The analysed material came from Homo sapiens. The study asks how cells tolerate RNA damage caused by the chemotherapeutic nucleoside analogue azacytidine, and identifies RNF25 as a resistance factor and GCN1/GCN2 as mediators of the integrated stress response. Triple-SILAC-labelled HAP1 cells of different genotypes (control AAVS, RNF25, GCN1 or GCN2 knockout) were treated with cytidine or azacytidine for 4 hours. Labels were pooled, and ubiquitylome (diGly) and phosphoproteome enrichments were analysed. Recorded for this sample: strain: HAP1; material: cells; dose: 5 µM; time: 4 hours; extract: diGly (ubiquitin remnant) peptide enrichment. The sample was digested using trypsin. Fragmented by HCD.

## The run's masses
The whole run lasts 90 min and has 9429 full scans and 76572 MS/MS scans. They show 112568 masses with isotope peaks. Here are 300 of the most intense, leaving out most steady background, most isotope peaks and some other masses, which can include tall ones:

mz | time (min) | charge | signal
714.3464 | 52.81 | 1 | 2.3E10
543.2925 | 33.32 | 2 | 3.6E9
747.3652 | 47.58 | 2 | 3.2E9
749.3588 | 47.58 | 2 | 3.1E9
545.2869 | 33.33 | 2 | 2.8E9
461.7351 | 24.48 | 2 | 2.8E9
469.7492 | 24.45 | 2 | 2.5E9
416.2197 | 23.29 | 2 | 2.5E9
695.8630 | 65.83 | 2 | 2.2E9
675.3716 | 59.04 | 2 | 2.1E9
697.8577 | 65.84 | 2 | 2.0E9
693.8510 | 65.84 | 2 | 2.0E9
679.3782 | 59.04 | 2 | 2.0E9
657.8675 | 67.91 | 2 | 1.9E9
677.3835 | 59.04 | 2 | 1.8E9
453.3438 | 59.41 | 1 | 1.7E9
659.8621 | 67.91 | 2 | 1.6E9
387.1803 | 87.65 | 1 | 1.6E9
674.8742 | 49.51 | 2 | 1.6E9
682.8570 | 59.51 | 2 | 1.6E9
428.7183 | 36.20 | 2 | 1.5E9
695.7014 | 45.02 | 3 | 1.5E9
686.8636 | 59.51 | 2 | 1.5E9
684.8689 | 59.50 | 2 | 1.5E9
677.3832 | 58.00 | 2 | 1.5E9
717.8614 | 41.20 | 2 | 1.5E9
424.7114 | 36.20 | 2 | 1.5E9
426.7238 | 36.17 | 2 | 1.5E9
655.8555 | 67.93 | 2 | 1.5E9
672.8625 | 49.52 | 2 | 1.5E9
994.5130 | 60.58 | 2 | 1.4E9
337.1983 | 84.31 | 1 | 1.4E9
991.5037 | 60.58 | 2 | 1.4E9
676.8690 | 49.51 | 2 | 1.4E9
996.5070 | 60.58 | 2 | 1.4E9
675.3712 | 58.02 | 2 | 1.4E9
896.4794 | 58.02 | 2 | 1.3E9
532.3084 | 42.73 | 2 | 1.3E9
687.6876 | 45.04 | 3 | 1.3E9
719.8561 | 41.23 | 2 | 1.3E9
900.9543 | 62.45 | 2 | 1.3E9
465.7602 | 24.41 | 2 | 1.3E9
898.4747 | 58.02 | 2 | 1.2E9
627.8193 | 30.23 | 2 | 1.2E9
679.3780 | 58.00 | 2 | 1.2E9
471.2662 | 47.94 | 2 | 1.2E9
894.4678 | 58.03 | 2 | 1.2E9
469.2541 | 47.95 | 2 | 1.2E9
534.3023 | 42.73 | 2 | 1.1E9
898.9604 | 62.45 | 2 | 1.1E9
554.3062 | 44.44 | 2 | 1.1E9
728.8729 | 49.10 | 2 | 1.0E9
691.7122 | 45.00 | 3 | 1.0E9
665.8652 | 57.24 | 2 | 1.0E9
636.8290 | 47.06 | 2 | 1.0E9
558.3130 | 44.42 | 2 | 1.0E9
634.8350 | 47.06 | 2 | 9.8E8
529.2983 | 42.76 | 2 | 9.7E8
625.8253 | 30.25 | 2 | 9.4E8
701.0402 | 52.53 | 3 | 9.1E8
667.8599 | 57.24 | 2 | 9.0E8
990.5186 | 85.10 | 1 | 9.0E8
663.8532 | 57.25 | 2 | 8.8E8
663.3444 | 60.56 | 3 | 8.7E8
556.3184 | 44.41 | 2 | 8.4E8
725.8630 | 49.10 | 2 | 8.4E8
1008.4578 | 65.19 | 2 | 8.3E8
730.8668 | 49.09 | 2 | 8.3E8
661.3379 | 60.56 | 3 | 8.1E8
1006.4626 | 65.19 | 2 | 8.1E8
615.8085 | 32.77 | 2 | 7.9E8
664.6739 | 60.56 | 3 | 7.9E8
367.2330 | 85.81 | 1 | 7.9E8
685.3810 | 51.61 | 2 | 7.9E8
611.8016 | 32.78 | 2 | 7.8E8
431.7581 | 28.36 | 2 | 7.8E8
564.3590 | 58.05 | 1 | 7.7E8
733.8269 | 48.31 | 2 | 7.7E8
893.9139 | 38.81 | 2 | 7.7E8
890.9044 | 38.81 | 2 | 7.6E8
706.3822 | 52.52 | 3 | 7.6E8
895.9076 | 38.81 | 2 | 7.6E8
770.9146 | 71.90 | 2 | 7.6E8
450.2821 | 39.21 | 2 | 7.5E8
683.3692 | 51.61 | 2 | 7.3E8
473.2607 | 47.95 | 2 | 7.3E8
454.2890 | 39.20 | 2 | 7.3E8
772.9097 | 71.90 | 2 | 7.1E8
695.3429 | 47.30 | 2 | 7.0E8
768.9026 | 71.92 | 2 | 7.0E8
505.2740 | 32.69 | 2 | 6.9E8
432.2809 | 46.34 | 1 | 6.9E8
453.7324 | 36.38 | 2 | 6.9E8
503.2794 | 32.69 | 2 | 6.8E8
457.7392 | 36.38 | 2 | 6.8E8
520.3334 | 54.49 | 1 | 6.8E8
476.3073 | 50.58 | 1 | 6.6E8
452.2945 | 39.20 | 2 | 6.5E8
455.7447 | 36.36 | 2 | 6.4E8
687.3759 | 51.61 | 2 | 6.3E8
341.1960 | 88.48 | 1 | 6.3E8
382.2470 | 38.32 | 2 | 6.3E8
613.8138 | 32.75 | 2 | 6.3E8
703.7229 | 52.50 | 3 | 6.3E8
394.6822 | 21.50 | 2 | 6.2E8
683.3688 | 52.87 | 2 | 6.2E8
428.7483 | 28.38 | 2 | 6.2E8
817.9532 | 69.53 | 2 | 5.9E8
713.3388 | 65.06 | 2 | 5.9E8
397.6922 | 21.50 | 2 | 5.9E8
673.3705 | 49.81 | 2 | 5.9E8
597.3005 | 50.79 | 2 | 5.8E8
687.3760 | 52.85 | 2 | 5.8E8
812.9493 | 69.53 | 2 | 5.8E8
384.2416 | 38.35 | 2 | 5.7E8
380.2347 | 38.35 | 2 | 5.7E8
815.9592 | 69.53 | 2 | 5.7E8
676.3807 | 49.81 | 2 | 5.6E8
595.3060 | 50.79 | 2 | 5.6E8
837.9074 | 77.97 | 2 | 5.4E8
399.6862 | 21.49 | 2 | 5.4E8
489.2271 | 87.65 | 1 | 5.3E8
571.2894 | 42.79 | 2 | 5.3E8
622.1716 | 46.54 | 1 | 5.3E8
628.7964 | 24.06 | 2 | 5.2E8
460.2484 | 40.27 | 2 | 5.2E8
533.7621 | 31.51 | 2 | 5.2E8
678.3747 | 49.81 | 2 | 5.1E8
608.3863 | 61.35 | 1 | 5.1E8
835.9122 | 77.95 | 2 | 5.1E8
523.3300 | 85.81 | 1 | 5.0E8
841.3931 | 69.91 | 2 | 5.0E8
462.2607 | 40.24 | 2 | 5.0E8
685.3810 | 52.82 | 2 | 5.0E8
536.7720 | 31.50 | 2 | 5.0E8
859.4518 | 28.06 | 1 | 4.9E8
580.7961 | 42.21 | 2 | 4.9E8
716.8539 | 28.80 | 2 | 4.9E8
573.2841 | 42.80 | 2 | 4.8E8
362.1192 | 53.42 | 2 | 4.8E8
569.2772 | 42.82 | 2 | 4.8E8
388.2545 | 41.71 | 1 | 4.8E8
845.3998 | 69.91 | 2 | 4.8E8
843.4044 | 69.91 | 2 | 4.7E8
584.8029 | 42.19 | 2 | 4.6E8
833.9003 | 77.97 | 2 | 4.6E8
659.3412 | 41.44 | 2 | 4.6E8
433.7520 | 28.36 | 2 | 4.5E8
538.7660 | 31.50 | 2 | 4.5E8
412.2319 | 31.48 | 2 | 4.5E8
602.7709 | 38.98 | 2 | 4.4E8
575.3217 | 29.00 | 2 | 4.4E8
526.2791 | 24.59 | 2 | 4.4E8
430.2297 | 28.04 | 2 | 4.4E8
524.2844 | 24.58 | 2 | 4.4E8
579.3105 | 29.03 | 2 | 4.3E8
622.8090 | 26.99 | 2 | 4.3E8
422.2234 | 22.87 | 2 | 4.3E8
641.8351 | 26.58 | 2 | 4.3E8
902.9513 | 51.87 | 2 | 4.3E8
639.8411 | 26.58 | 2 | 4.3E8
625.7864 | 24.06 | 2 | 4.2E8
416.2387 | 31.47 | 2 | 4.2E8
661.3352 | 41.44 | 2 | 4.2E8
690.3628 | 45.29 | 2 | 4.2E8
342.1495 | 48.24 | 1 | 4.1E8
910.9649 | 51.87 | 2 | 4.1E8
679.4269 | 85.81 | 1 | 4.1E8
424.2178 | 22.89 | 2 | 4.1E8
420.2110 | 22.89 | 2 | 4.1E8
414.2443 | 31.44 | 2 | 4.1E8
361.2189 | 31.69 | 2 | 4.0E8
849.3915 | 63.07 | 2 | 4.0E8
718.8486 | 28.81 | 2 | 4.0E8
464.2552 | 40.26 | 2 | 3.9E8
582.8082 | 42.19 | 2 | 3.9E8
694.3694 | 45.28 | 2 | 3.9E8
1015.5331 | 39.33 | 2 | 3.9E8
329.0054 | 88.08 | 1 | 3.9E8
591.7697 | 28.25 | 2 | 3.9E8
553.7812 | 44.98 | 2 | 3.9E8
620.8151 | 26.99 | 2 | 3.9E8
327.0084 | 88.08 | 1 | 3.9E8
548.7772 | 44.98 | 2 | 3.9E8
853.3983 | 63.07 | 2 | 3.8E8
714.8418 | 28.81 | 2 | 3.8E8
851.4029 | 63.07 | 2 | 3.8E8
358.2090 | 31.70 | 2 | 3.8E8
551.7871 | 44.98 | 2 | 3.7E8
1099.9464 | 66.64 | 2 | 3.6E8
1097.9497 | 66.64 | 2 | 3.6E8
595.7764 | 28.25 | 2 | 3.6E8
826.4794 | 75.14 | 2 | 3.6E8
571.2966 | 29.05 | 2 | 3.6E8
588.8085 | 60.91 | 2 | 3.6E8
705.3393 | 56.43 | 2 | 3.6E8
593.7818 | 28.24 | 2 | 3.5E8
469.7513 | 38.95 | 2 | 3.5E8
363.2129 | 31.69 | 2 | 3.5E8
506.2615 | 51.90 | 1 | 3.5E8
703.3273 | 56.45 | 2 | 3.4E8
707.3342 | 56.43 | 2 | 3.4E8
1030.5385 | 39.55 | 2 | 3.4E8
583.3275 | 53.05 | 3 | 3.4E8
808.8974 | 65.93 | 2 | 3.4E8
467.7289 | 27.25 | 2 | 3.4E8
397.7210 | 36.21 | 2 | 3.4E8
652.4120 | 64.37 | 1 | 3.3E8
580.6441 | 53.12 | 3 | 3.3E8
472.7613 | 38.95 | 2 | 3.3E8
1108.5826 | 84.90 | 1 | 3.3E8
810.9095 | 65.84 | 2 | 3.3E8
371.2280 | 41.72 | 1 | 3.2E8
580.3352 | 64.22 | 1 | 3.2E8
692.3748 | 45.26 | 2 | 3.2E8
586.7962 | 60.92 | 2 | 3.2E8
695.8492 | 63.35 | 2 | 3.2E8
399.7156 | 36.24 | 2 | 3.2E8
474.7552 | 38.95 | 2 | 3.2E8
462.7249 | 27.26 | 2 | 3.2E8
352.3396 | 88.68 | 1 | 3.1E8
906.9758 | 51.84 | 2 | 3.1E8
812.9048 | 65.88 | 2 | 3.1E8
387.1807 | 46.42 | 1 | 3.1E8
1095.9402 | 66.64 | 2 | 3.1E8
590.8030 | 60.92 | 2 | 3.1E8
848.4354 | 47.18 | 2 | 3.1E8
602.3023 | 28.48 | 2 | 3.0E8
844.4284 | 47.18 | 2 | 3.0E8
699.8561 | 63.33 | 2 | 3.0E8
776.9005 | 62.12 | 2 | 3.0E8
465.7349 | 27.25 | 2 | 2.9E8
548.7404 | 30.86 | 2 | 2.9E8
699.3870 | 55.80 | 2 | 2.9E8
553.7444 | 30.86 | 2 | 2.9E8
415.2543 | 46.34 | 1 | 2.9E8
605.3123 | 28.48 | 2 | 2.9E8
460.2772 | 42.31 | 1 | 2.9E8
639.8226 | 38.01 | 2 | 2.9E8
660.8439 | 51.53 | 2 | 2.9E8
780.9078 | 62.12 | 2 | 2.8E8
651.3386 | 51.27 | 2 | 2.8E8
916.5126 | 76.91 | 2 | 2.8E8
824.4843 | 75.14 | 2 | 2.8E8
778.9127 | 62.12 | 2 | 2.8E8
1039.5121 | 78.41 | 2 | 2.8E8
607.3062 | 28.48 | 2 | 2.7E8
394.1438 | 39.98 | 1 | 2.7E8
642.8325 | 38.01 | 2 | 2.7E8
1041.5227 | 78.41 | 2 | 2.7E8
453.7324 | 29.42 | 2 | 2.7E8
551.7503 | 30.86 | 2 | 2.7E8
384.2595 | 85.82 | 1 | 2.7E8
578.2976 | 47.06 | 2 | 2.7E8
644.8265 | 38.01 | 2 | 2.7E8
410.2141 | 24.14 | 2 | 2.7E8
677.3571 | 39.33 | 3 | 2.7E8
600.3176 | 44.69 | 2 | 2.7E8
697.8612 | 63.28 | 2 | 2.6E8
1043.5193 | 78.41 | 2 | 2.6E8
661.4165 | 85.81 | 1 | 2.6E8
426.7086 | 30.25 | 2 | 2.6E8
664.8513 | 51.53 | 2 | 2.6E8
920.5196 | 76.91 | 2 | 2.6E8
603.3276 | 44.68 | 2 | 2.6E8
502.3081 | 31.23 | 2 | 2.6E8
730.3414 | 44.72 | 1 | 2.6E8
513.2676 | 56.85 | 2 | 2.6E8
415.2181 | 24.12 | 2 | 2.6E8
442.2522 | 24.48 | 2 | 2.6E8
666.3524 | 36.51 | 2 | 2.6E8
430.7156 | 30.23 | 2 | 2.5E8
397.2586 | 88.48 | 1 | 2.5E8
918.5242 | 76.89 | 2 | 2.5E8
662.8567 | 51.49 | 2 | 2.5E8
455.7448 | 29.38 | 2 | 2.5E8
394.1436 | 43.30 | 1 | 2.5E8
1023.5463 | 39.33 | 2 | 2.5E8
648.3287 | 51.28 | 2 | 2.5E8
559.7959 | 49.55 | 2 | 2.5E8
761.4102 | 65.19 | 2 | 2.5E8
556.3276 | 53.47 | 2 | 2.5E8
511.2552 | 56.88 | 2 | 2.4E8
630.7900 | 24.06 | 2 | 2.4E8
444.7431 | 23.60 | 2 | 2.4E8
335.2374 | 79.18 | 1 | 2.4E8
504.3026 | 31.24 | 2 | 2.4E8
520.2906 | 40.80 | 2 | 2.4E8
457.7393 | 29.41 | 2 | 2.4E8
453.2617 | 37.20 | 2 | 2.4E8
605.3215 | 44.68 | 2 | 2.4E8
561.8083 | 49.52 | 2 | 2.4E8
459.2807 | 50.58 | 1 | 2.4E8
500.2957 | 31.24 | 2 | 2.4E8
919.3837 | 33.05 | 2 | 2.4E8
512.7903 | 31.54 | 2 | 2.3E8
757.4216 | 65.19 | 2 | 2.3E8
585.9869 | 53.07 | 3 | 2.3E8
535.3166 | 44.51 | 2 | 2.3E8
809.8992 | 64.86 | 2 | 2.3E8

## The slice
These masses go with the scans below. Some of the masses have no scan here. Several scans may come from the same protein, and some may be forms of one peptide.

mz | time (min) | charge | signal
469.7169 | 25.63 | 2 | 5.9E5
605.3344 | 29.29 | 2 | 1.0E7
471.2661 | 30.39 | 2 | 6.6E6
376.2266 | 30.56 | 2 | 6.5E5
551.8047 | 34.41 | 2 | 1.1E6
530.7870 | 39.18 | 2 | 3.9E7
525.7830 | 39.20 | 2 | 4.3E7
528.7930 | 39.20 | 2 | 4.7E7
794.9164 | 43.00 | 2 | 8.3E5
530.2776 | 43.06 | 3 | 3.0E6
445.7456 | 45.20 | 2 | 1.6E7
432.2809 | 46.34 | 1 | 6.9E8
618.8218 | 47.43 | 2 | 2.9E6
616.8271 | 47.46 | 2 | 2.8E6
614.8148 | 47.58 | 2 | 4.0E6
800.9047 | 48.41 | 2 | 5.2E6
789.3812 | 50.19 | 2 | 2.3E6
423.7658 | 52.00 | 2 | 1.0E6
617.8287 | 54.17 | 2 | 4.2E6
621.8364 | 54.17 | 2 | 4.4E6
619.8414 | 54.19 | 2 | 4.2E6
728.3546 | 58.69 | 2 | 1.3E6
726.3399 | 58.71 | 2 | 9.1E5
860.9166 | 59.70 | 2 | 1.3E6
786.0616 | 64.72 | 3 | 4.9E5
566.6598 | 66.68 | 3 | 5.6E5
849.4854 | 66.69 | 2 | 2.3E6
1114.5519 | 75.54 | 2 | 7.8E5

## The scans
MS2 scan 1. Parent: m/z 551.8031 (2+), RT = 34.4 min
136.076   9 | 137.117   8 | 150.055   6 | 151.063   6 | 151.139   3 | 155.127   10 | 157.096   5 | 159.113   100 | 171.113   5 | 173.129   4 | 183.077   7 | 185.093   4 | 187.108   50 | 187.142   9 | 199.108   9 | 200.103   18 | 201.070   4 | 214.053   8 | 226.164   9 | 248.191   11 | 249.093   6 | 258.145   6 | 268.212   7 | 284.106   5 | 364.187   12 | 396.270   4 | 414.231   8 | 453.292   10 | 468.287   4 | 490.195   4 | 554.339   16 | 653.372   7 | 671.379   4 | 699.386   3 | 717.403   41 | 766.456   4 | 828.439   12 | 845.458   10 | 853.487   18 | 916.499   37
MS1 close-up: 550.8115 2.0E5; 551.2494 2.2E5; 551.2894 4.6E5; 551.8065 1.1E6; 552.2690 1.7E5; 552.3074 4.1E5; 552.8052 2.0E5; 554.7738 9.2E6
Peptide call: SVAQYTGGIAK(+8) - secure
From: Mitochondrial-processing peptidase subunit alpha (PMPCA, Q10713)
Fragment assignments: 155.13 [y1], 226.16 [y2], 396.27 [y4], 453.29 [y5], 554.34 [y6], 717.40 [y7], 845.46 [y8], 916.50 [y9], 187.11 [b2], 258.15 [b3], 137.12 [y1-H2O], 699.39 [y7-H2O], 828.44 [y8-NH3], 414.23 [y8-H2O++], 159.11 [a2], 171.11 [int. VA], 200.10 [int. AQ], 136.08 [immonium Y]

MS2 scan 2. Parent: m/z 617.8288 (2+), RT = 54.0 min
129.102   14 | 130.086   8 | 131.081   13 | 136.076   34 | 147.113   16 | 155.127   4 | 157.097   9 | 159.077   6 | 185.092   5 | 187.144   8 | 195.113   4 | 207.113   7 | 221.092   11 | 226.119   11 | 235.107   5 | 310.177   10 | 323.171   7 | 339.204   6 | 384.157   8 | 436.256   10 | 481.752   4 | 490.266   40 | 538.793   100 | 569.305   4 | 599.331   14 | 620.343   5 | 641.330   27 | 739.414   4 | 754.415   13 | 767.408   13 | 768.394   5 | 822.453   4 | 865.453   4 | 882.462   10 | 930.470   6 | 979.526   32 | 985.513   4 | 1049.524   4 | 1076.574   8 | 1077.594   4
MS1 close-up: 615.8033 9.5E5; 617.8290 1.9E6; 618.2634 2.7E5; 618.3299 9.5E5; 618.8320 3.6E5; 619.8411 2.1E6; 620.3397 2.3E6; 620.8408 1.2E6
Peptide call: SAPPQLPSFYK - secure
From: ATP-dependent RNA helicase DDX42 (DDX42, Q86XP3)
Fragment assignments: 147.11 [y1], 310.18 [y2], 641.33 [y5], 754.42 [y6], 979.53 [y8], 490.27 [y8++], 1076.57 [y9], 538.79 [y9++], 159.08 [b2], 129.10 [y1-H2O], 130.09 [y1-NH3], 865.45 [y7-NH3], 481.75 [y8-NH3++], 131.08 [a2], 157.10 [int. PS-CO], 185.09 [int. PS], 195.11 [int. PP], 207.11 [int. SF-CO], 226.12 [int. PQ], 235.11 [int. SF], 323.17 [int. PPQ], 339.20 [int. PQL], 436.26 [int. PPQL], 620.34 [int. PPQLPS], 136.08 [immonium Y]

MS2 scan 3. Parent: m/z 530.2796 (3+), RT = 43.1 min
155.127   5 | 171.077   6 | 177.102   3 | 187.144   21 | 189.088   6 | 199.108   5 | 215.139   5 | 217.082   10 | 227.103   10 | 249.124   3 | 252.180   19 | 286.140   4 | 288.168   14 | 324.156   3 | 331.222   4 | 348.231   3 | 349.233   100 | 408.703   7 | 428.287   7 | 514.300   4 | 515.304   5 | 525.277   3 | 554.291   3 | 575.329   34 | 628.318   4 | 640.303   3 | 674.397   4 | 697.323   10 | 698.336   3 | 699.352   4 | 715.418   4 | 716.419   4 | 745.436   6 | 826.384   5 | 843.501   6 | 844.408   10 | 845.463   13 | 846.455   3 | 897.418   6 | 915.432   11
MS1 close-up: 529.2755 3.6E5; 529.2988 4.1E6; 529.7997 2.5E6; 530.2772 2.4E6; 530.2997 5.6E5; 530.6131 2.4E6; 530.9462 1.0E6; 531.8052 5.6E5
Peptide call: TDK(+8)TADGFAVPEPPK(+8) - secure
From: ATP-dependent RNA helicase DDX42 (DDX42, Q86XP3)
Fragment assignments: 155.13 [y1], 252.18 [y2], 349.23 [y3], 575.33 [y5], 288.17 [y5++], 674.40 [y6], 745.44 [y7], 217.08 [b2], 177.10 [b3++], 525.28 [b5], 640.30 [b6], 697.32 [b7], 915.43 [b9], 331.22 [y3-H2O], 826.38 [b8-H2O], 897.42 [b9-H2O], 189.09 [a2], 199.11 [int. PE-CO], 227.10 [int. PE], 324.16 [int. PEP]

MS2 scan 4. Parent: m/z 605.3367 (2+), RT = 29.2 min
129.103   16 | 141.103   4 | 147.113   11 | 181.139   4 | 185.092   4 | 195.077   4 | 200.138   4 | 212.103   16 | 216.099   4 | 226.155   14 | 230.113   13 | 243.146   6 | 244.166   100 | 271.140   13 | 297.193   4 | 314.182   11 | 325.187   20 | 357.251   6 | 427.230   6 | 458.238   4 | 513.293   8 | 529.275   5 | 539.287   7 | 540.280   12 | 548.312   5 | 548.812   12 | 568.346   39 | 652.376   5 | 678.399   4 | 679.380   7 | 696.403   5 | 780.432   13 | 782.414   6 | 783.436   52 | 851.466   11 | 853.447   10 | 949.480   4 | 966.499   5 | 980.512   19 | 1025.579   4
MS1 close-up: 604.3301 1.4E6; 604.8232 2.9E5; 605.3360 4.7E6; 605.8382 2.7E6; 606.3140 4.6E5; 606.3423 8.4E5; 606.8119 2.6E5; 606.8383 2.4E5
Peptide call: (ac)-AAK(gg)SQPNIPK - secure
From: 7-dehydrocholesterol reductase (DHCR7, Q9UBM7)
Fragment assignments: 147.11 [y1], 244.17 [y2], 357.25 [y3], 568.35 [y5], 696.40 [y6], 783.44 [y7], 1025.58 [y8], 513.29 [y8++], 548.81 [y9++], 185.09 [b2], 427.23 [b3], 966.50 [b8], 129.10 [y1-H2O], 226.16 [y2-H2O], 679.38 [y6-NH3], 949.48 [b8-NH3], 212.10 [int. PN], 216.10 [int. SQ], 314.18 [int. AK(gg)], 325.19 [int. PNI], 458.24 [int. K(gg)SQ], 529.28 [int. AK(gg)SQ]

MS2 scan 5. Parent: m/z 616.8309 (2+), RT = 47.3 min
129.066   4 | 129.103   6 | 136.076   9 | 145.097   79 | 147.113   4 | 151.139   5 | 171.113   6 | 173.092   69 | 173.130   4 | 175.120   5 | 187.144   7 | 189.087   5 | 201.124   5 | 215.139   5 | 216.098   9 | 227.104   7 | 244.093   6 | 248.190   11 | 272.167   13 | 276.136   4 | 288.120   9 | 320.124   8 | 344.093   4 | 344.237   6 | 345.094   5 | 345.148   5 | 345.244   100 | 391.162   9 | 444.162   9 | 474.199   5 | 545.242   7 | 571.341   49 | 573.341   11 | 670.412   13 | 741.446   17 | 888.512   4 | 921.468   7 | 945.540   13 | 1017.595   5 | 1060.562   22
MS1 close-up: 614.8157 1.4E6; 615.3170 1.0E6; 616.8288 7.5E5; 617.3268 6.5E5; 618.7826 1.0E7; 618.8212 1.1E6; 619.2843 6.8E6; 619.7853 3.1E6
Peptide call: TADGFAVPEPPK(+4) - secure
From: ATP-dependent RNA helicase DDX42 (DDX42, Q86XP3)
Fragment assignments: 151.14 [y1], 248.19 [y2], 345.24 [y3], 571.34 [y5], 670.41 [y6], 741.45 [y7], 888.51 [y8], 945.54 [y9], 1060.56 [y10], 173.09 [b2], 288.12 [b3], 474.20 [b5-H2O], 545.24 [b6-H2O], 145.10 [a2], 171.11 [int. AV], 227.10 [int. PE], 244.09 [int. ADG], 276.14 [int. GFA], 320.12 [int. DGF], 391.16 [int. ADGF]

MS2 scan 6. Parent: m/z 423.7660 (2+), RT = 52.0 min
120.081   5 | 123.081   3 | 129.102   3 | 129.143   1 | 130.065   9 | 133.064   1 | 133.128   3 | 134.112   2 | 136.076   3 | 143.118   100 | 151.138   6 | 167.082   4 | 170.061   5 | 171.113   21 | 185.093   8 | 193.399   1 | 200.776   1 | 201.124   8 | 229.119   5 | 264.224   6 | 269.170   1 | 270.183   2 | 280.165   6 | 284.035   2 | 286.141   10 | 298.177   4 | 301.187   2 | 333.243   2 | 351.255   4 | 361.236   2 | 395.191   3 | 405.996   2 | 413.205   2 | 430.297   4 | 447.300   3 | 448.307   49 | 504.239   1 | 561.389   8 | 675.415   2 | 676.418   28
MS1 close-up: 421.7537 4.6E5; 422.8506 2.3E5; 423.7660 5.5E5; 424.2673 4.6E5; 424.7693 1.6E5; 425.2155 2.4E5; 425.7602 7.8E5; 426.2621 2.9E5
Peptide call: GLDIPSIK(+4) - secure
From: ATP-dependent RNA helicase DDX42 (DDX42, Q86XP3)
Fragment assignments: 151.14 [y1], 264.22 [y2], 351.26 [y3], 448.31 [y4], 561.39 [y5], 676.42 [y6], 171.11 [b2], 286.14 [b3], 133.13 [y1-H2O], 134.11 [y1-NH3], 333.24 [y3-H2O], 430.30 [y4-H2O], 143.12 [a2], 167.08 [int. PS-H2O], 185.09 [int. PS], 201.12 [int. SI], 229.12 [int. LD], 280.17 [int. IPS-H2O], 298.18 [int. IPS], 413.21 [int. DIPS]

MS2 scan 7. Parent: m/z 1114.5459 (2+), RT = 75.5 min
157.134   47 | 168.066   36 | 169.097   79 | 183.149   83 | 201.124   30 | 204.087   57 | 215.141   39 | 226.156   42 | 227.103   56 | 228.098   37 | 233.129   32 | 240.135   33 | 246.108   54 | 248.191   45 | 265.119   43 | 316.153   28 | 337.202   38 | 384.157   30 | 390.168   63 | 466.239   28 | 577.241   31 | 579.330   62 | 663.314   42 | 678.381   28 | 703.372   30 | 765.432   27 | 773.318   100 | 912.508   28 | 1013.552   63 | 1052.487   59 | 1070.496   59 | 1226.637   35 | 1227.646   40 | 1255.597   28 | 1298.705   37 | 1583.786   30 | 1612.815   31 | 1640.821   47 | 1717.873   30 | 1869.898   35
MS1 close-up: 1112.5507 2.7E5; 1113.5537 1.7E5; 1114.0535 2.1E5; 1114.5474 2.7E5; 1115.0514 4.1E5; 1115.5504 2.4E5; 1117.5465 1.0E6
Peptide call: SASLDNGGC[+125.0477]ALTTFSVLEGEK[+4.0251] - probable
From: Sterol O-acyltransferase 1 (SOAT1, P35610)
Fragment assignments: 337.20 [y3], 466.24 [y4], 579.33 [y5], 765.43 [y7], 912.51 [y8], 1013.55 [y9], 1298.71 [y12], 1583.79 [y14], 1640.82 [y15], 1869.90 [y17], 246.11 [b3], 228.10 [b3-H2O], 316.15 [int. SLD]

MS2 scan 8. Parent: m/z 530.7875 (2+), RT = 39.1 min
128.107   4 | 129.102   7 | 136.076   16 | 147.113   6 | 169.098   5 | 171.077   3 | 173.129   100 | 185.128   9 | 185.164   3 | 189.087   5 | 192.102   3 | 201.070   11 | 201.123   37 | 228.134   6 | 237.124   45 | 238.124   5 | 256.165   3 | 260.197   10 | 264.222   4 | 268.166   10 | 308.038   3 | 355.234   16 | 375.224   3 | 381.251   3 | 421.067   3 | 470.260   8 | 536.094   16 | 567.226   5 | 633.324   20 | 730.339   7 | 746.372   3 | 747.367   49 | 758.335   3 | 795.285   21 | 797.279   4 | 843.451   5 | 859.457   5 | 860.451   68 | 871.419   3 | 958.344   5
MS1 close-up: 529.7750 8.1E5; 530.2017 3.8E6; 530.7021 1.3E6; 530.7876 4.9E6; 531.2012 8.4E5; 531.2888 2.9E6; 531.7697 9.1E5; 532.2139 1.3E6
Peptide call: TVINYDVAR(+10) - secure
From: ATP-dependent RNA helicase DDX42 (DDX42, Q86XP3)
Fragment assignments: 185.13 [y1], 256.17 [y2], 355.23 [y3], 470.26 [y4], 633.32 [y5], 747.37 [y6], 860.45 [y7], 201.12 [b2], 730.34 [y6-NH3], 173.13 [a2], 228.13 [int. IN], 136.08 [immonium Y]

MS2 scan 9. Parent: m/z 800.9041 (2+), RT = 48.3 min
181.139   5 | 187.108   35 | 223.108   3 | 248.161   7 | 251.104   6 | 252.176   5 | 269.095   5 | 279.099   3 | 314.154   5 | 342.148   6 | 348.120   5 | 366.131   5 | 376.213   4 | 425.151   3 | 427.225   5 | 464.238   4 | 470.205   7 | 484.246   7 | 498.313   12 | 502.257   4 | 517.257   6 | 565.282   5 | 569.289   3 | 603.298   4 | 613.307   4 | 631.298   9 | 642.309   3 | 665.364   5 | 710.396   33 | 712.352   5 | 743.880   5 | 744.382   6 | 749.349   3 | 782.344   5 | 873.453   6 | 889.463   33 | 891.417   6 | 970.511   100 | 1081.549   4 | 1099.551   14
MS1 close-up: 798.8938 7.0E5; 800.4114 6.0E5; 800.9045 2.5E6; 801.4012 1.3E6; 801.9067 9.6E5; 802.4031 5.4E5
Peptide call: C[+125.0477]LQK[+114.0429]PNLTTDTK - probable
From: Lysine-specific demethylase 5B (KDM5B, Q9UGL1)
Fragment assignments: 248.16 [y2], 464.24 [y4], 565.28 [y5], 889.46 [y8], 342.15 [b2], 470.21 [b3], 569.29 [b8++], 314.15 [a2]

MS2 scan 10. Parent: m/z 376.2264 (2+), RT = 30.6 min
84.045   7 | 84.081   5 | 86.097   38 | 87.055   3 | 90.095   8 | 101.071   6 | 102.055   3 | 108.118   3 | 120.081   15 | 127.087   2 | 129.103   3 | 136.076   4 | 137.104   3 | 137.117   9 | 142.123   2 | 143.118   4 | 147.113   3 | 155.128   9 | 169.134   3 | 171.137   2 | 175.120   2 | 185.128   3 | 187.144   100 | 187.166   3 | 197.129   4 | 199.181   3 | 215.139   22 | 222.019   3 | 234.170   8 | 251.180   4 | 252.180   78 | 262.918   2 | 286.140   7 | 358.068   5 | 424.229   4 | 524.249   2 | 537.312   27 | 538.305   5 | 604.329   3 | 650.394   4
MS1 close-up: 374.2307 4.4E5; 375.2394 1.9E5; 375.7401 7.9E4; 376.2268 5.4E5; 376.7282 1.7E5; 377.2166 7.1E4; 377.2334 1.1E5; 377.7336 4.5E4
Peptide call: TLLGDPK(+8) - secure
From: Glutathione hydrolase 1 proenzyme (GGT1, P19440) (or a close relative)
Fragment assignments: 155.13 [y1], 252.18 [y2], 424.23 [y4], 537.31 [y5], 650.39 [y6], 215.14 [b2], 137.12 [y1-H2O], 234.17 [y2-H2O], 197.13 [b2-H2O], 187.14 [a2], 286.14 [int. LGD], 86.10 [immonium L/I]

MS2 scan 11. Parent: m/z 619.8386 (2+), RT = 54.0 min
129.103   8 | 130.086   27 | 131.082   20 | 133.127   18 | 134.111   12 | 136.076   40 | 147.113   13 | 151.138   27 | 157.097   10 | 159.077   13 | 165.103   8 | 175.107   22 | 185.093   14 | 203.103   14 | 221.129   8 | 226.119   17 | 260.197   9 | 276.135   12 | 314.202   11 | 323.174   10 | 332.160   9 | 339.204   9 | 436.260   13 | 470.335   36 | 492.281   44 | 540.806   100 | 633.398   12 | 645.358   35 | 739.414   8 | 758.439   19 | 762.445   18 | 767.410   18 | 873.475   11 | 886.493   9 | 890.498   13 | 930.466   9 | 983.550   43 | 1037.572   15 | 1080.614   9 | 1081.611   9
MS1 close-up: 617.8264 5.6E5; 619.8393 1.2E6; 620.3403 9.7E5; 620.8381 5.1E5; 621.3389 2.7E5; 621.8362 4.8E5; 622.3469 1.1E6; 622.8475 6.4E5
Compared with scan 2, the neutral mass is about 4.02 Da heavier. Shared peaks include that scan's b2. Moved by the same mass: that scan's y1 to 151.14, y2 to 314.20, y5 to 645.36, y6 to 758.44, y8 to 983.55.
Peptide call: SAPPQLPSFYK(+4) - secure
From: ATP-dependent RNA helicase DDX42 (DDX42, Q86XP3)
Fragment assignments: 151.14 [y1], 314.20 [y2], 645.36 [y5], 758.44 [y6], 886.49 [y7], 983.55 [y8], 492.28 [y8++], 1080.61 [y9], 540.81 [y9++], 159.08 [b2], 133.13 [y1-H2O], 134.11 [y1-NH3], 131.08 [a2], 157.10 [int. PS-CO], 185.09 [int. PS], 226.12 [int. PQ], 323.17 [int. PPQ], 332.16 [int. PSF], 339.20 [int. PQL], 136.08 [immonium Y], 1081.61 [y9 isotope]

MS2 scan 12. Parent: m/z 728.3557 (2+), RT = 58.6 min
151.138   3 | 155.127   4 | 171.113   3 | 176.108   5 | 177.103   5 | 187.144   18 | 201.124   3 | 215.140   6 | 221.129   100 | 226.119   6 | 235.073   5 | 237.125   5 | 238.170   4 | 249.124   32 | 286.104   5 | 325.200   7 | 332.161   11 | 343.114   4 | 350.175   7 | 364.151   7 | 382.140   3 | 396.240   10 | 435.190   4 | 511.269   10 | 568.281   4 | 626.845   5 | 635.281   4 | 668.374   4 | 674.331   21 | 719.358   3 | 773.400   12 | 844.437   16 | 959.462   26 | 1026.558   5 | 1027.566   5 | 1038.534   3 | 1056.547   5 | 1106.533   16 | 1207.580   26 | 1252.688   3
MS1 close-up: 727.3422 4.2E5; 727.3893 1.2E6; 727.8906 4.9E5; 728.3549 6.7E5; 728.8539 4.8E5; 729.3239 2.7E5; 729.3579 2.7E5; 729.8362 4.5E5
Peptide call: TFTFDAVYDASSK(+4) - secure
From: Kinesin-like protein KIF3C (KIF3C, O14782)
Fragment assignments: 151.14 [y1], 238.17 [y2], 325.20 [y3], 396.24 [y4], 511.27 [y5], 674.33 [y6], 773.40 [y7], 844.44 [y8], 959.46 [y9], 1106.53 [y10], 1207.58 [y11], 249.12 [b2], 350.18 [b3], 332.16 [b3-H2O], 221.13 [a2], 171.11 [int. AV], 364.15 [int. TFD], 435.19 [int. TFDA]

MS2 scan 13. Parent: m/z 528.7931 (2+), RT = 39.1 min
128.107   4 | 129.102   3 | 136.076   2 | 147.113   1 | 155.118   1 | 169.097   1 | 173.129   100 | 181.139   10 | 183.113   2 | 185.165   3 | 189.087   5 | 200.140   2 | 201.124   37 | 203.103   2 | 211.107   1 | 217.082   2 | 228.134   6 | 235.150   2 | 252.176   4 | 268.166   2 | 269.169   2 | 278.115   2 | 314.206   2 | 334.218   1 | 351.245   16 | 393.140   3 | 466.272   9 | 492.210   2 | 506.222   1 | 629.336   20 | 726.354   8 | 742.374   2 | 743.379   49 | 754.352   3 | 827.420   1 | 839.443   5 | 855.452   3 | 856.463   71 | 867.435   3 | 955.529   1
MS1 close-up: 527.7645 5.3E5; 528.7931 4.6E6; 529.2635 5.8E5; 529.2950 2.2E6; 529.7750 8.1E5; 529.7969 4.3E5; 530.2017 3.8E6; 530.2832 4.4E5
Compared with scan 8, this peptide measures about 3.99 Da lighter. Recurring here: scan 8's b2. Moved by the same mass: scan 8's y1 to 181.14, y2 to 252.18, y3 to 351.25, y4 to 466.27, y5 to 629.34.
Peptide call: TVINYDVAR(+6) - secure
From: ATP-dependent RNA helicase DDX42 (DDX42, Q86XP3)
Fragment assignments: 181.14 [y1], 252.18 [y2], 351.25 [y3], 466.27 [y4], 629.34 [y5], 743.38 [y6], 856.46 [y7], 955.53 [y8], 201.12 [b2], 314.21 [b3], 235.15 [y2-NH3], 334.22 [y3-NH3], 726.35 [y6-NH3], 839.44 [y7-NH3], 183.11 [b2-H2O], 173.13 [a2], 200.14 [int. IN-CO], 228.13 [int. IN], 278.12 [int. NY], 393.14 [int. NYD], 492.21 [int. NYDV], 506.22 [int. INYD], 136.08 [immonium Y]

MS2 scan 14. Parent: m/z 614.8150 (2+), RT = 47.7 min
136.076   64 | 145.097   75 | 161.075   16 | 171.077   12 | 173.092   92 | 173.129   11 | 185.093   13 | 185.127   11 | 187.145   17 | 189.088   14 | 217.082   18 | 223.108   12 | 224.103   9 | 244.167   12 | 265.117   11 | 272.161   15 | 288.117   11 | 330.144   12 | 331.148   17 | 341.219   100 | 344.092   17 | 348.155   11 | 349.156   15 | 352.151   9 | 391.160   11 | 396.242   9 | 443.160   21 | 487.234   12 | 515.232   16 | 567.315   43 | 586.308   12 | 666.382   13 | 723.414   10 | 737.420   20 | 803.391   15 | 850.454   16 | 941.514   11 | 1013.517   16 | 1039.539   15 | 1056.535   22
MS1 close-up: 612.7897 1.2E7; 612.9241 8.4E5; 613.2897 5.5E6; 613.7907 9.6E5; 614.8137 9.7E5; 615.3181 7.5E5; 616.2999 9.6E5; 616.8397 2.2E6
Against scan 5, the neutral mass is about 4.03 Da lighter. Recurring here: scan 5's b2 and b3. Moved by the same mass: that scan's y3 to 341.22, y5 to 567.32, y6 to 666.38, y7 to 737.42, y9 to 941.51.
Peptide call: TADGFAVPEPPK - secure
From: ATP-dependent RNA helicase DDX42 (DDX42, Q86XP3)
Fragment assignments: 244.17 [y2], 341.22 [y3], 567.32 [y5], 666.38 [y6], 737.42 [y7], 941.51 [y9], 1056.54 [y10], 173.09 [b2], 288.12 [b3], 145.10 [a2], 391.16 [int. ADGF]

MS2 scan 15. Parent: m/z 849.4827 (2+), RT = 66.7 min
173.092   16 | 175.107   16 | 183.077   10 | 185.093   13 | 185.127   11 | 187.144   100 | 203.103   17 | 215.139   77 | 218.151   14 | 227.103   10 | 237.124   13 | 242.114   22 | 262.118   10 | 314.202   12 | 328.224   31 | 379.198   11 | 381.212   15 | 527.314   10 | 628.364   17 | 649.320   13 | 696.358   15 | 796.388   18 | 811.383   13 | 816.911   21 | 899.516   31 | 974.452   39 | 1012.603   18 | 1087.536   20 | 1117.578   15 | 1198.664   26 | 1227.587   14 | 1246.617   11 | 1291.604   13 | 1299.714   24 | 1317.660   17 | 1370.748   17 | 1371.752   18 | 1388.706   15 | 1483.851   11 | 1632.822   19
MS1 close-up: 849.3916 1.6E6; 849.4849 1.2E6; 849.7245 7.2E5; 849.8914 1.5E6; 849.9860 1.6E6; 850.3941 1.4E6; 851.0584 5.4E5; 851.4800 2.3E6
Peptide call: TILATGELGTLTNVYK(+4) - secure
From: Deoxyribose-phosphate aldolase (DERA, Q9Y315)
Fragment assignments: 314.20 [y2], 527.31 [y4], 628.36 [y5], 899.52 [y8], 1012.60 [y9], 1198.66 [y11], 1299.71 [y12], 1370.75 [y13], 215.14 [b2], 328.22 [b3], 187.14 [a2], 173.09 [int. AT], 185.13 [int. LA], 1371.75 [y13 isotope]

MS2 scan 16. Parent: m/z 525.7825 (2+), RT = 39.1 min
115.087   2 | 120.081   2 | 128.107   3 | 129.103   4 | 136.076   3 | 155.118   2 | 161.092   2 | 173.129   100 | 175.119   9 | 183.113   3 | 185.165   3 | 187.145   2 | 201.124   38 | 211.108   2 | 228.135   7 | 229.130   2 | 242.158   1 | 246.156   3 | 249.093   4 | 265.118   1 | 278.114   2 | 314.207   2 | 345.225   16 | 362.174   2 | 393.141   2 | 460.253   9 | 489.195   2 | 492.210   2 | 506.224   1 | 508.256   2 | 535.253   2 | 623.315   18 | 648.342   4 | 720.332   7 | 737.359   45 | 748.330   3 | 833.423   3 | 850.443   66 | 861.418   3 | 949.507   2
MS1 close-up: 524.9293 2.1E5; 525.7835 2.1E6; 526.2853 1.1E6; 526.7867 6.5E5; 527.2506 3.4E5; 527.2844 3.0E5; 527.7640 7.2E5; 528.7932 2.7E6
Relative to scan 13, this peptide measures about 6.02 Da lighter. The peaks in common include scan 13's b2 and b3. Moved by the same mass: that scan's y1 to 175.12, y2 to 246.16, y3 to 345.23, y4 to 460.25, y5 to 623.32.
Peptide call: TVINYDVAR - secure
From: ATP-dependent RNA helicase DDX42 (DDX42, Q86XP3)
Fragment assignments: 175.12 [y1], 246.16 [y2], 345.23 [y3], 460.25 [y4], 623.32 [y5], 737.36 [y6], 850.44 [y7], 949.51 [y8], 201.12 [b2], 314.21 [b3], 229.13 [y2-NH3], 720.33 [y6-NH3], 833.42 [y7-NH3], 183.11 [b2-H2O], 173.13 [a2], 228.14 [int. IN], 278.11 [int. NY], 393.14 [int. NYD], 492.21 [int. NYDV], 506.22 [int. INYD], 136.08 [immonium Y]

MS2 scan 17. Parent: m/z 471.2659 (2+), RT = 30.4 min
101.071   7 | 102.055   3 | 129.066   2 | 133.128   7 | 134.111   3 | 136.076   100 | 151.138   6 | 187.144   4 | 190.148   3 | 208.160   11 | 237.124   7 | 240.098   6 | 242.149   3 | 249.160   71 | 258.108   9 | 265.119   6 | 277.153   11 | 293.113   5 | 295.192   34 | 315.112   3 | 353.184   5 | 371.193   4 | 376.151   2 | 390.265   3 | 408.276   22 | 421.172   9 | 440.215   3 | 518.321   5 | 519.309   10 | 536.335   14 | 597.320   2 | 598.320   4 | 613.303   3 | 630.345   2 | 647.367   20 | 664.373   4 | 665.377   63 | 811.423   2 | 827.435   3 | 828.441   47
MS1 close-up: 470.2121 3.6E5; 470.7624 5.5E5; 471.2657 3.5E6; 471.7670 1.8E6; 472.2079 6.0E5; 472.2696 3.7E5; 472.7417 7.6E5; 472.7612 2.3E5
Peptide call: LYEQLSGK(+4) - secure
From: Phosphatidylethanolamine-binding protein 1 (PEBP1, P30086)
Fragment assignments: 151.14 [y1], 208.16 [y2], 295.19 [y3], 408.28 [y4], 536.34 [y5], 665.38 [y6], 828.44 [y7], 277.15 [b2], 133.13 [y1-H2O], 134.11 [y1-NH3], 190.15 [y2-H2O], 390.27 [y4-H2O], 518.32 [y5-H2O], 519.31 [y5-NH3], 647.37 [y6-H2O], 249.16 [a2], 240.10 [int. EQ-H2O], 242.15 [int. QL], 258.11 [int. EQ], 265.12 [int. YE-CO], 293.11 [int. YE], 353.18 [int. EQL-H2O], 371.19 [int. EQL], 421.17 [int. YEQ], 101.07 [immonium Q], 102.06 [immonium E], 136.08 [immonium Y]

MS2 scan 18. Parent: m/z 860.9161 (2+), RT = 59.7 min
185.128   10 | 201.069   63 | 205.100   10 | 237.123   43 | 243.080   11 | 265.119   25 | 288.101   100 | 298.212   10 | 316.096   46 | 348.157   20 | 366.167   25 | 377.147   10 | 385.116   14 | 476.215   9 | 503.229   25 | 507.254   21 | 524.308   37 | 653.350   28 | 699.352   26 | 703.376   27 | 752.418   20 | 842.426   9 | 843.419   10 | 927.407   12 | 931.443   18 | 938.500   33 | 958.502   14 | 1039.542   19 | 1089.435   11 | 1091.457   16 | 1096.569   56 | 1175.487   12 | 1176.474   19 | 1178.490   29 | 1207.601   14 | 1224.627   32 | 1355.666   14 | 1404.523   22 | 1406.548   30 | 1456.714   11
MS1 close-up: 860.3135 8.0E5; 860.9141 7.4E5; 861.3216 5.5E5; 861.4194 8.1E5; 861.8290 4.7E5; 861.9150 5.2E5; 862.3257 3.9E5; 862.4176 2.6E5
Peptide call: TYTMQGTWVEPELR(+10) - secure
From: Kinesin-like protein KIF3C (KIF3C, O14782)
Fragment assignments: 185.13 [y1], 298.21 [y2], 524.31 [y4], 653.35 [y5], 752.42 [y6], 938.50 [y7], 1039.54 [y8], 1096.57 [y9], 1224.63 [y10], 1355.67 [y11], 1456.71 [y12], 265.12 [b2], 366.17 [b3], 1207.60 [y10-NH3], 348.16 [b3-H2O], 237.12 [a2]

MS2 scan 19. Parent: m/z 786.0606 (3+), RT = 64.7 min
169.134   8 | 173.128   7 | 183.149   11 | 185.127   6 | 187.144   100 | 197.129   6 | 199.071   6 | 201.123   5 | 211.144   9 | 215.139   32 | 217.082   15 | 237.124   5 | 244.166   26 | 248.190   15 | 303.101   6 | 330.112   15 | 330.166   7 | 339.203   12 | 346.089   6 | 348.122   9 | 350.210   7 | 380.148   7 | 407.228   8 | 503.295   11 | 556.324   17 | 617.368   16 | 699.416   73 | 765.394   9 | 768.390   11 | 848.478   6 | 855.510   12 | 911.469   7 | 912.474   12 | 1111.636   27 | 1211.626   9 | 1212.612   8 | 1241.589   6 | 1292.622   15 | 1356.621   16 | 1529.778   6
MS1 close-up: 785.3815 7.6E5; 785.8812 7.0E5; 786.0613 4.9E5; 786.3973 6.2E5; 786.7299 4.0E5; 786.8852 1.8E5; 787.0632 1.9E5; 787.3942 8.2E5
Peptide call: SEYTQPTPIQC[+125.0477]QGVPVALSGR - probable
From: ATP-dependent RNA helicase DDX42 (DDX42, Q86XP3)
Fragment assignments: 503.30 [y5], 699.42 [y7], 350.21 [y7++], 855.51 [y9], 1211.63 [y11], 217.08 [b2], 380.15 [b3], 199.07 [b2-H2O], 339.20 [int. PIQ]

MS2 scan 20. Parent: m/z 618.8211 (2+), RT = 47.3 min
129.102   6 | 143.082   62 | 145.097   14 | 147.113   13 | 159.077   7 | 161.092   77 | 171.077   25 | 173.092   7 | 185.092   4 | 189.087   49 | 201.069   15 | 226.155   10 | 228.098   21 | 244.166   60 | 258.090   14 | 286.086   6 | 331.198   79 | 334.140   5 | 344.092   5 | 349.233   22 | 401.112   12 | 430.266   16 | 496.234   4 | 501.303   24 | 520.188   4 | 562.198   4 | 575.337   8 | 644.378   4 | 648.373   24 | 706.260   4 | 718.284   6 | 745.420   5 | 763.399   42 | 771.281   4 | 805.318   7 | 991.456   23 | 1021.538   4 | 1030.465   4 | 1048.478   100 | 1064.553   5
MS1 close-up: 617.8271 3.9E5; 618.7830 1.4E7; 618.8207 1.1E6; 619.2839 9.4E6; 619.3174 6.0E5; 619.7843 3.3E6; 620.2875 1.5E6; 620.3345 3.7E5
Peptide call: TADGFAVPEPPK(+8) - uncertain
From: ATP-dependent RNA helicase DDX42 (DDX42, Q86XP3), if the peptide is right
Fragment assignments: 349.23 [y3], 1064.55 [y10], 173.09 [b2], 145.10 [a2]

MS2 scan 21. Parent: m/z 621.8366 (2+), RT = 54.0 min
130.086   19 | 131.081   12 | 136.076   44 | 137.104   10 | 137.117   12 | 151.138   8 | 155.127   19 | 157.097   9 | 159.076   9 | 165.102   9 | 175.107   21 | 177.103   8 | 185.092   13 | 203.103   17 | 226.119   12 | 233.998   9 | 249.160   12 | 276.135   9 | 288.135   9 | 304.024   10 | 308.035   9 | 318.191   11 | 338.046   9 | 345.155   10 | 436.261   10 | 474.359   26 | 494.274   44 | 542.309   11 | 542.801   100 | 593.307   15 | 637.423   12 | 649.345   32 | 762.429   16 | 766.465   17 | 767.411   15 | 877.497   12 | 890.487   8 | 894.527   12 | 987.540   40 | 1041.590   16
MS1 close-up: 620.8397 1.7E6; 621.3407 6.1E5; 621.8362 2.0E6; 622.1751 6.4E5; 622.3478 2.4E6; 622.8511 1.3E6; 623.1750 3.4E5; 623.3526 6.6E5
Relative to scan 2, the neutral mass is about 8.02 Da heavier. Shared peaks include that scan's b2. Moved by the same mass: scan 2's y1 to 155.13, y2 to 318.19, y5 to 649.35, y6 to 762.43, y8 to 987.54.
Peptide call: SAPPQLPSFYK(+8) - secure
From: ATP-dependent RNA helicase DDX42 (DDX42, Q86XP3)
Fragment assignments: 155.13 [y1], 318.19 [y2], 649.35 [y5], 762.43 [y6], 890.49 [y7], 987.54 [y8], 494.27 [y8++], 542.80 [y9++], 159.08 [b2], 137.12 [y1-H2O], 131.08 [a2], 157.10 [int. PS-CO], 185.09 [int. PS], 226.12 [int. PQ], 136.08 [immonium Y]

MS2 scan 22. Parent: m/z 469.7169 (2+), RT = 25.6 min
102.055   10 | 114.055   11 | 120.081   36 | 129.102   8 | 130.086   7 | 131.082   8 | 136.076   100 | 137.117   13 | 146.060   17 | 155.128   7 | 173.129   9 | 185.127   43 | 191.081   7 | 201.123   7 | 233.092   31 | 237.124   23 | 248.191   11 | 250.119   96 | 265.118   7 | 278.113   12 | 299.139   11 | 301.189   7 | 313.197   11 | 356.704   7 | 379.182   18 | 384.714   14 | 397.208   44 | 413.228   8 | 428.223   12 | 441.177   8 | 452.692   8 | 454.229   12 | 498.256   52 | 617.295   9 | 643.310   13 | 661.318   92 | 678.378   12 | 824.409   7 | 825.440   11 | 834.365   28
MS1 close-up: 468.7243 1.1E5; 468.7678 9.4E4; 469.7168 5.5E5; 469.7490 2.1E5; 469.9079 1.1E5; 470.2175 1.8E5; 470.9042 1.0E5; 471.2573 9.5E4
Peptide call: NYYTPDR(+10) - probable
From: Mitochondrial-processing peptidase subunit alpha (PMPCA, Q10713)
Fragment assignments: 185.13 [y1], 397.21 [y3], 498.26 [y4], 661.32 [y5], 278.11 [b2], 441.18 [b3], 643.31 [y5-H2O], 250.12 [a2], 237.12 [int. YT-CO], 265.12 [int. YT], 136.08 [immonium Y]

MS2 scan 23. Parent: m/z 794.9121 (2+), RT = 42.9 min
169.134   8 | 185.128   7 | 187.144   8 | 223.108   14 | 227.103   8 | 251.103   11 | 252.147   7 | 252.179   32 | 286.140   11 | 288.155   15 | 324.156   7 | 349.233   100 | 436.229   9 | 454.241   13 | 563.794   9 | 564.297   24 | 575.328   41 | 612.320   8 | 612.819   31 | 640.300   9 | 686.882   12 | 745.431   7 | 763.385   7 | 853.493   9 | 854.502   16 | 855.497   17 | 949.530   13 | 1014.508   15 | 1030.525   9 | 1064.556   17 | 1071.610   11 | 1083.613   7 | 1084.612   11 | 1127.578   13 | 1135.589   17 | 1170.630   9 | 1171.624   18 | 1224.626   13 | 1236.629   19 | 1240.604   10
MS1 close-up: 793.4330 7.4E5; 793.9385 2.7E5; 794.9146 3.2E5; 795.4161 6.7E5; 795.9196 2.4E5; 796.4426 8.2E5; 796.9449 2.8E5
The same neutral mass as scan 3, in a different charge state and at about the same time. Shared peaks include that scan's b6, y2, y3, y5 and y7.
Peptide call: TDK(+8)TADGFAVPEPPK(+8) - secure
From: ATP-dependent RNA helicase DDX42 (DDX42, Q86XP3)
Fragment assignments: 252.18 [y2], 349.23 [y3], 575.33 [y5], 745.43 [y7], 949.53 [y9], 1064.56 [y10], 1135.59 [y11], 1236.63 [y12], 686.88 [y13++], 454.24 [b4], 640.30 [b6], 1014.51 [b10], 1240.60 [b12], 436.23 [b4-H2O], 227.10 [int. PE], 324.16 [int. PEP]

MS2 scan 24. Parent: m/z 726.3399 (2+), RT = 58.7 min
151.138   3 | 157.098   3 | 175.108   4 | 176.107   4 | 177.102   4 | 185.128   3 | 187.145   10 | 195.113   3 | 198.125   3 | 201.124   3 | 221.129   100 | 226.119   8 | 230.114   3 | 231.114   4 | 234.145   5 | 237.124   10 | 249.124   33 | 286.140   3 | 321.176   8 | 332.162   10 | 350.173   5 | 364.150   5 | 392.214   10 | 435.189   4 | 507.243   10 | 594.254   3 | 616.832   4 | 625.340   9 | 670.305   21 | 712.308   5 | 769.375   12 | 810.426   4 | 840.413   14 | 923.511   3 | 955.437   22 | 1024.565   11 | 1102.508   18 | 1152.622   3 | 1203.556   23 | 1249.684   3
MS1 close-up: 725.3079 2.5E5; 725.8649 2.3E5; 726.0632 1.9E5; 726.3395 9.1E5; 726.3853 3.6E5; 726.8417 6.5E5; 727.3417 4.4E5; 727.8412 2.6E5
Relative to scan 12, this peptide measures about 4.03 Da lighter. Recurring here: that scan's b2 and b3. Shifted by that mass: scan 12's y2 to 234.15, y3 to 321.18, y4 to 392.21, y5 to 507.24, y6 to 670.31.
Peptide call: TFTFDAVYDASSK - secure
From: Kinesin-like protein KIF3C (KIF3C, O14782)
Fragment assignments: 234.15 [y2], 321.18 [y3], 392.21 [y4], 507.24 [y5], 670.31 [y6], 769.38 [y7], 840.41 [y8], 955.44 [y9], 1102.51 [y10], 1203.56 [y11], 249.12 [b2], 350.17 [b3], 231.11 [b2-H2O], 332.16 [b3-H2O], 594.25 [b5-H2O], 221.13 [a2], 286.14 [int. DAV], 364.15 [int. TFD], 435.19 [int. TFDA]

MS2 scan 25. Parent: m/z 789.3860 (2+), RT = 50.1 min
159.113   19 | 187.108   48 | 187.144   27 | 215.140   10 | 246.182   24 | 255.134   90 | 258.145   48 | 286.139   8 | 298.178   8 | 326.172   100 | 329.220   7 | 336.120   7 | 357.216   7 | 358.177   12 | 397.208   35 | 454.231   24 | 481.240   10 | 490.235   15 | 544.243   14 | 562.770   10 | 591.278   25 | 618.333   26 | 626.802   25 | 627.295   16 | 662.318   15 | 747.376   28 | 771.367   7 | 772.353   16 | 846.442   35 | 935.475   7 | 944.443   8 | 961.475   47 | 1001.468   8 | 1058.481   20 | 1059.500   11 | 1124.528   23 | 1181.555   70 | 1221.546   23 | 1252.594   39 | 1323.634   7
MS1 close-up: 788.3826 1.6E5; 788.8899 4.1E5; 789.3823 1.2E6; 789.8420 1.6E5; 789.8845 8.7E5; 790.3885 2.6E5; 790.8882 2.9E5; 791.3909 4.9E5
Peptide call: SVAVYGGGSMWEQAK(+8) - probable
From: ATP-dependent RNA helicase DDX42 (DDX42, Q86XP3)
Fragment assignments: 944.44 [y8], 1001.47 [y9], 1058.48 [y10], 1221.55 [y11], 187.11 [b2], 258.15 [b3], 357.22 [b4], 159.11 [a2], 329.22 [a4]

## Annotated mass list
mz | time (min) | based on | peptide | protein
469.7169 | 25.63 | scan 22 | NYYTPDR(+10) | PMPCA
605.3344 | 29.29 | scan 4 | (ac)-AAK(gg)SQPNIPK | DHCR7
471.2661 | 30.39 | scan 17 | LYEQLSGK(+4) | PEBP1
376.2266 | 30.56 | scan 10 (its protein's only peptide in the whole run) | TLLGDPK(+8) | GGT1 (or a close relative) (rests on one peptide)
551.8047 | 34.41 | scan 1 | SVAQYTGGIAK(+8) | PMPCA
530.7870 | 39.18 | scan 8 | TVINYDVAR(+10) | DDX42
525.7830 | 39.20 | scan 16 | TVINYDVAR | DDX42
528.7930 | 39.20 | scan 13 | TVINYDVAR(+6) | DDX42
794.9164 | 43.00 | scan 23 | TDK(+8)TADGFAVPEPPK(+8) | DDX42
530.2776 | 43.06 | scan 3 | TDK(+8)TADGFAVPEPPK(+8) | DDX42
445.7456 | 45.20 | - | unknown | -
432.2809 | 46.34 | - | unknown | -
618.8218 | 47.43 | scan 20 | TADGFAVPEPPK(+8) (only a guess) | DDX42, if the peptide is right
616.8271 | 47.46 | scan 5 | TADGFAVPEPPK(+4) | DDX42
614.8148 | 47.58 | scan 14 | TADGFAVPEPPK | DDX42
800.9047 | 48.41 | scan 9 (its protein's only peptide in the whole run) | C[+125.0477]LQK[+114.0429]PNLTTDTK | KDM5B (rests on one peptide)
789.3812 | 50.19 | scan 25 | SVAVYGGGSMWEQAK(+8) | DDX42
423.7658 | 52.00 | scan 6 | GLDIPSIK(+4) | DDX42
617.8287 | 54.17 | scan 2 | SAPPQLPSFYK | DDX42
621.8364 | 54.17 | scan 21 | SAPPQLPSFYK(+8) | DDX42
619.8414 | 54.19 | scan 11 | SAPPQLPSFYK(+4) | DDX42
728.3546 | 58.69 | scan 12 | TFTFDAVYDASSK(+4) | KIF3C
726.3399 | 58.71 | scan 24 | TFTFDAVYDASSK | KIF3C
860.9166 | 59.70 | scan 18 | TYTMQGTWVEPELR(+10) | KIF3C
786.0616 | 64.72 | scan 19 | SEYTQPTPIQC[+125.0477]QGVPVALSGR | DDX42
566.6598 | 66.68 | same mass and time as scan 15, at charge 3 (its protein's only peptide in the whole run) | TILATGELGTLTNVYK(+4) | DERA (rests on one peptide)
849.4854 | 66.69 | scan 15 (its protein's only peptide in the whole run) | TILATGELGTLTNVYK(+4) | DERA (rests on one peptide)
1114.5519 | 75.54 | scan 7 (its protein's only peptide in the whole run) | SASLDNGGC[+125.0477]ALTTFSVLEGEK[+4.0251] | SOAT1 (rests on one peptide)

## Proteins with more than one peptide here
- Scans 1 and 22: 2 peptides of Mitochondrial-processing peptidase subunit alpha (PMPCA, Q10713). These scans cover residues 244-250 and 289-299 of its 525 residues.
- Scans 2, 3, 5, 6, 8, 11, 13, 14, 16, 19, 21, 23 and 25: 7 peptides of ATP-dependent RNA helicase DDX42 (DDX42, Q86XP3). These scans cover residues 51-61, 271-291, 357-371, 561-577 and 916-930 of its 938 residues. Scan 20 may belong here too.
- Scans 12, 18 and 24: 2 peptides of Kinesin-like protein KIF3C (KIF3C, O14782). These scans cover residues 57-69 and 104-117 of its 793 residues.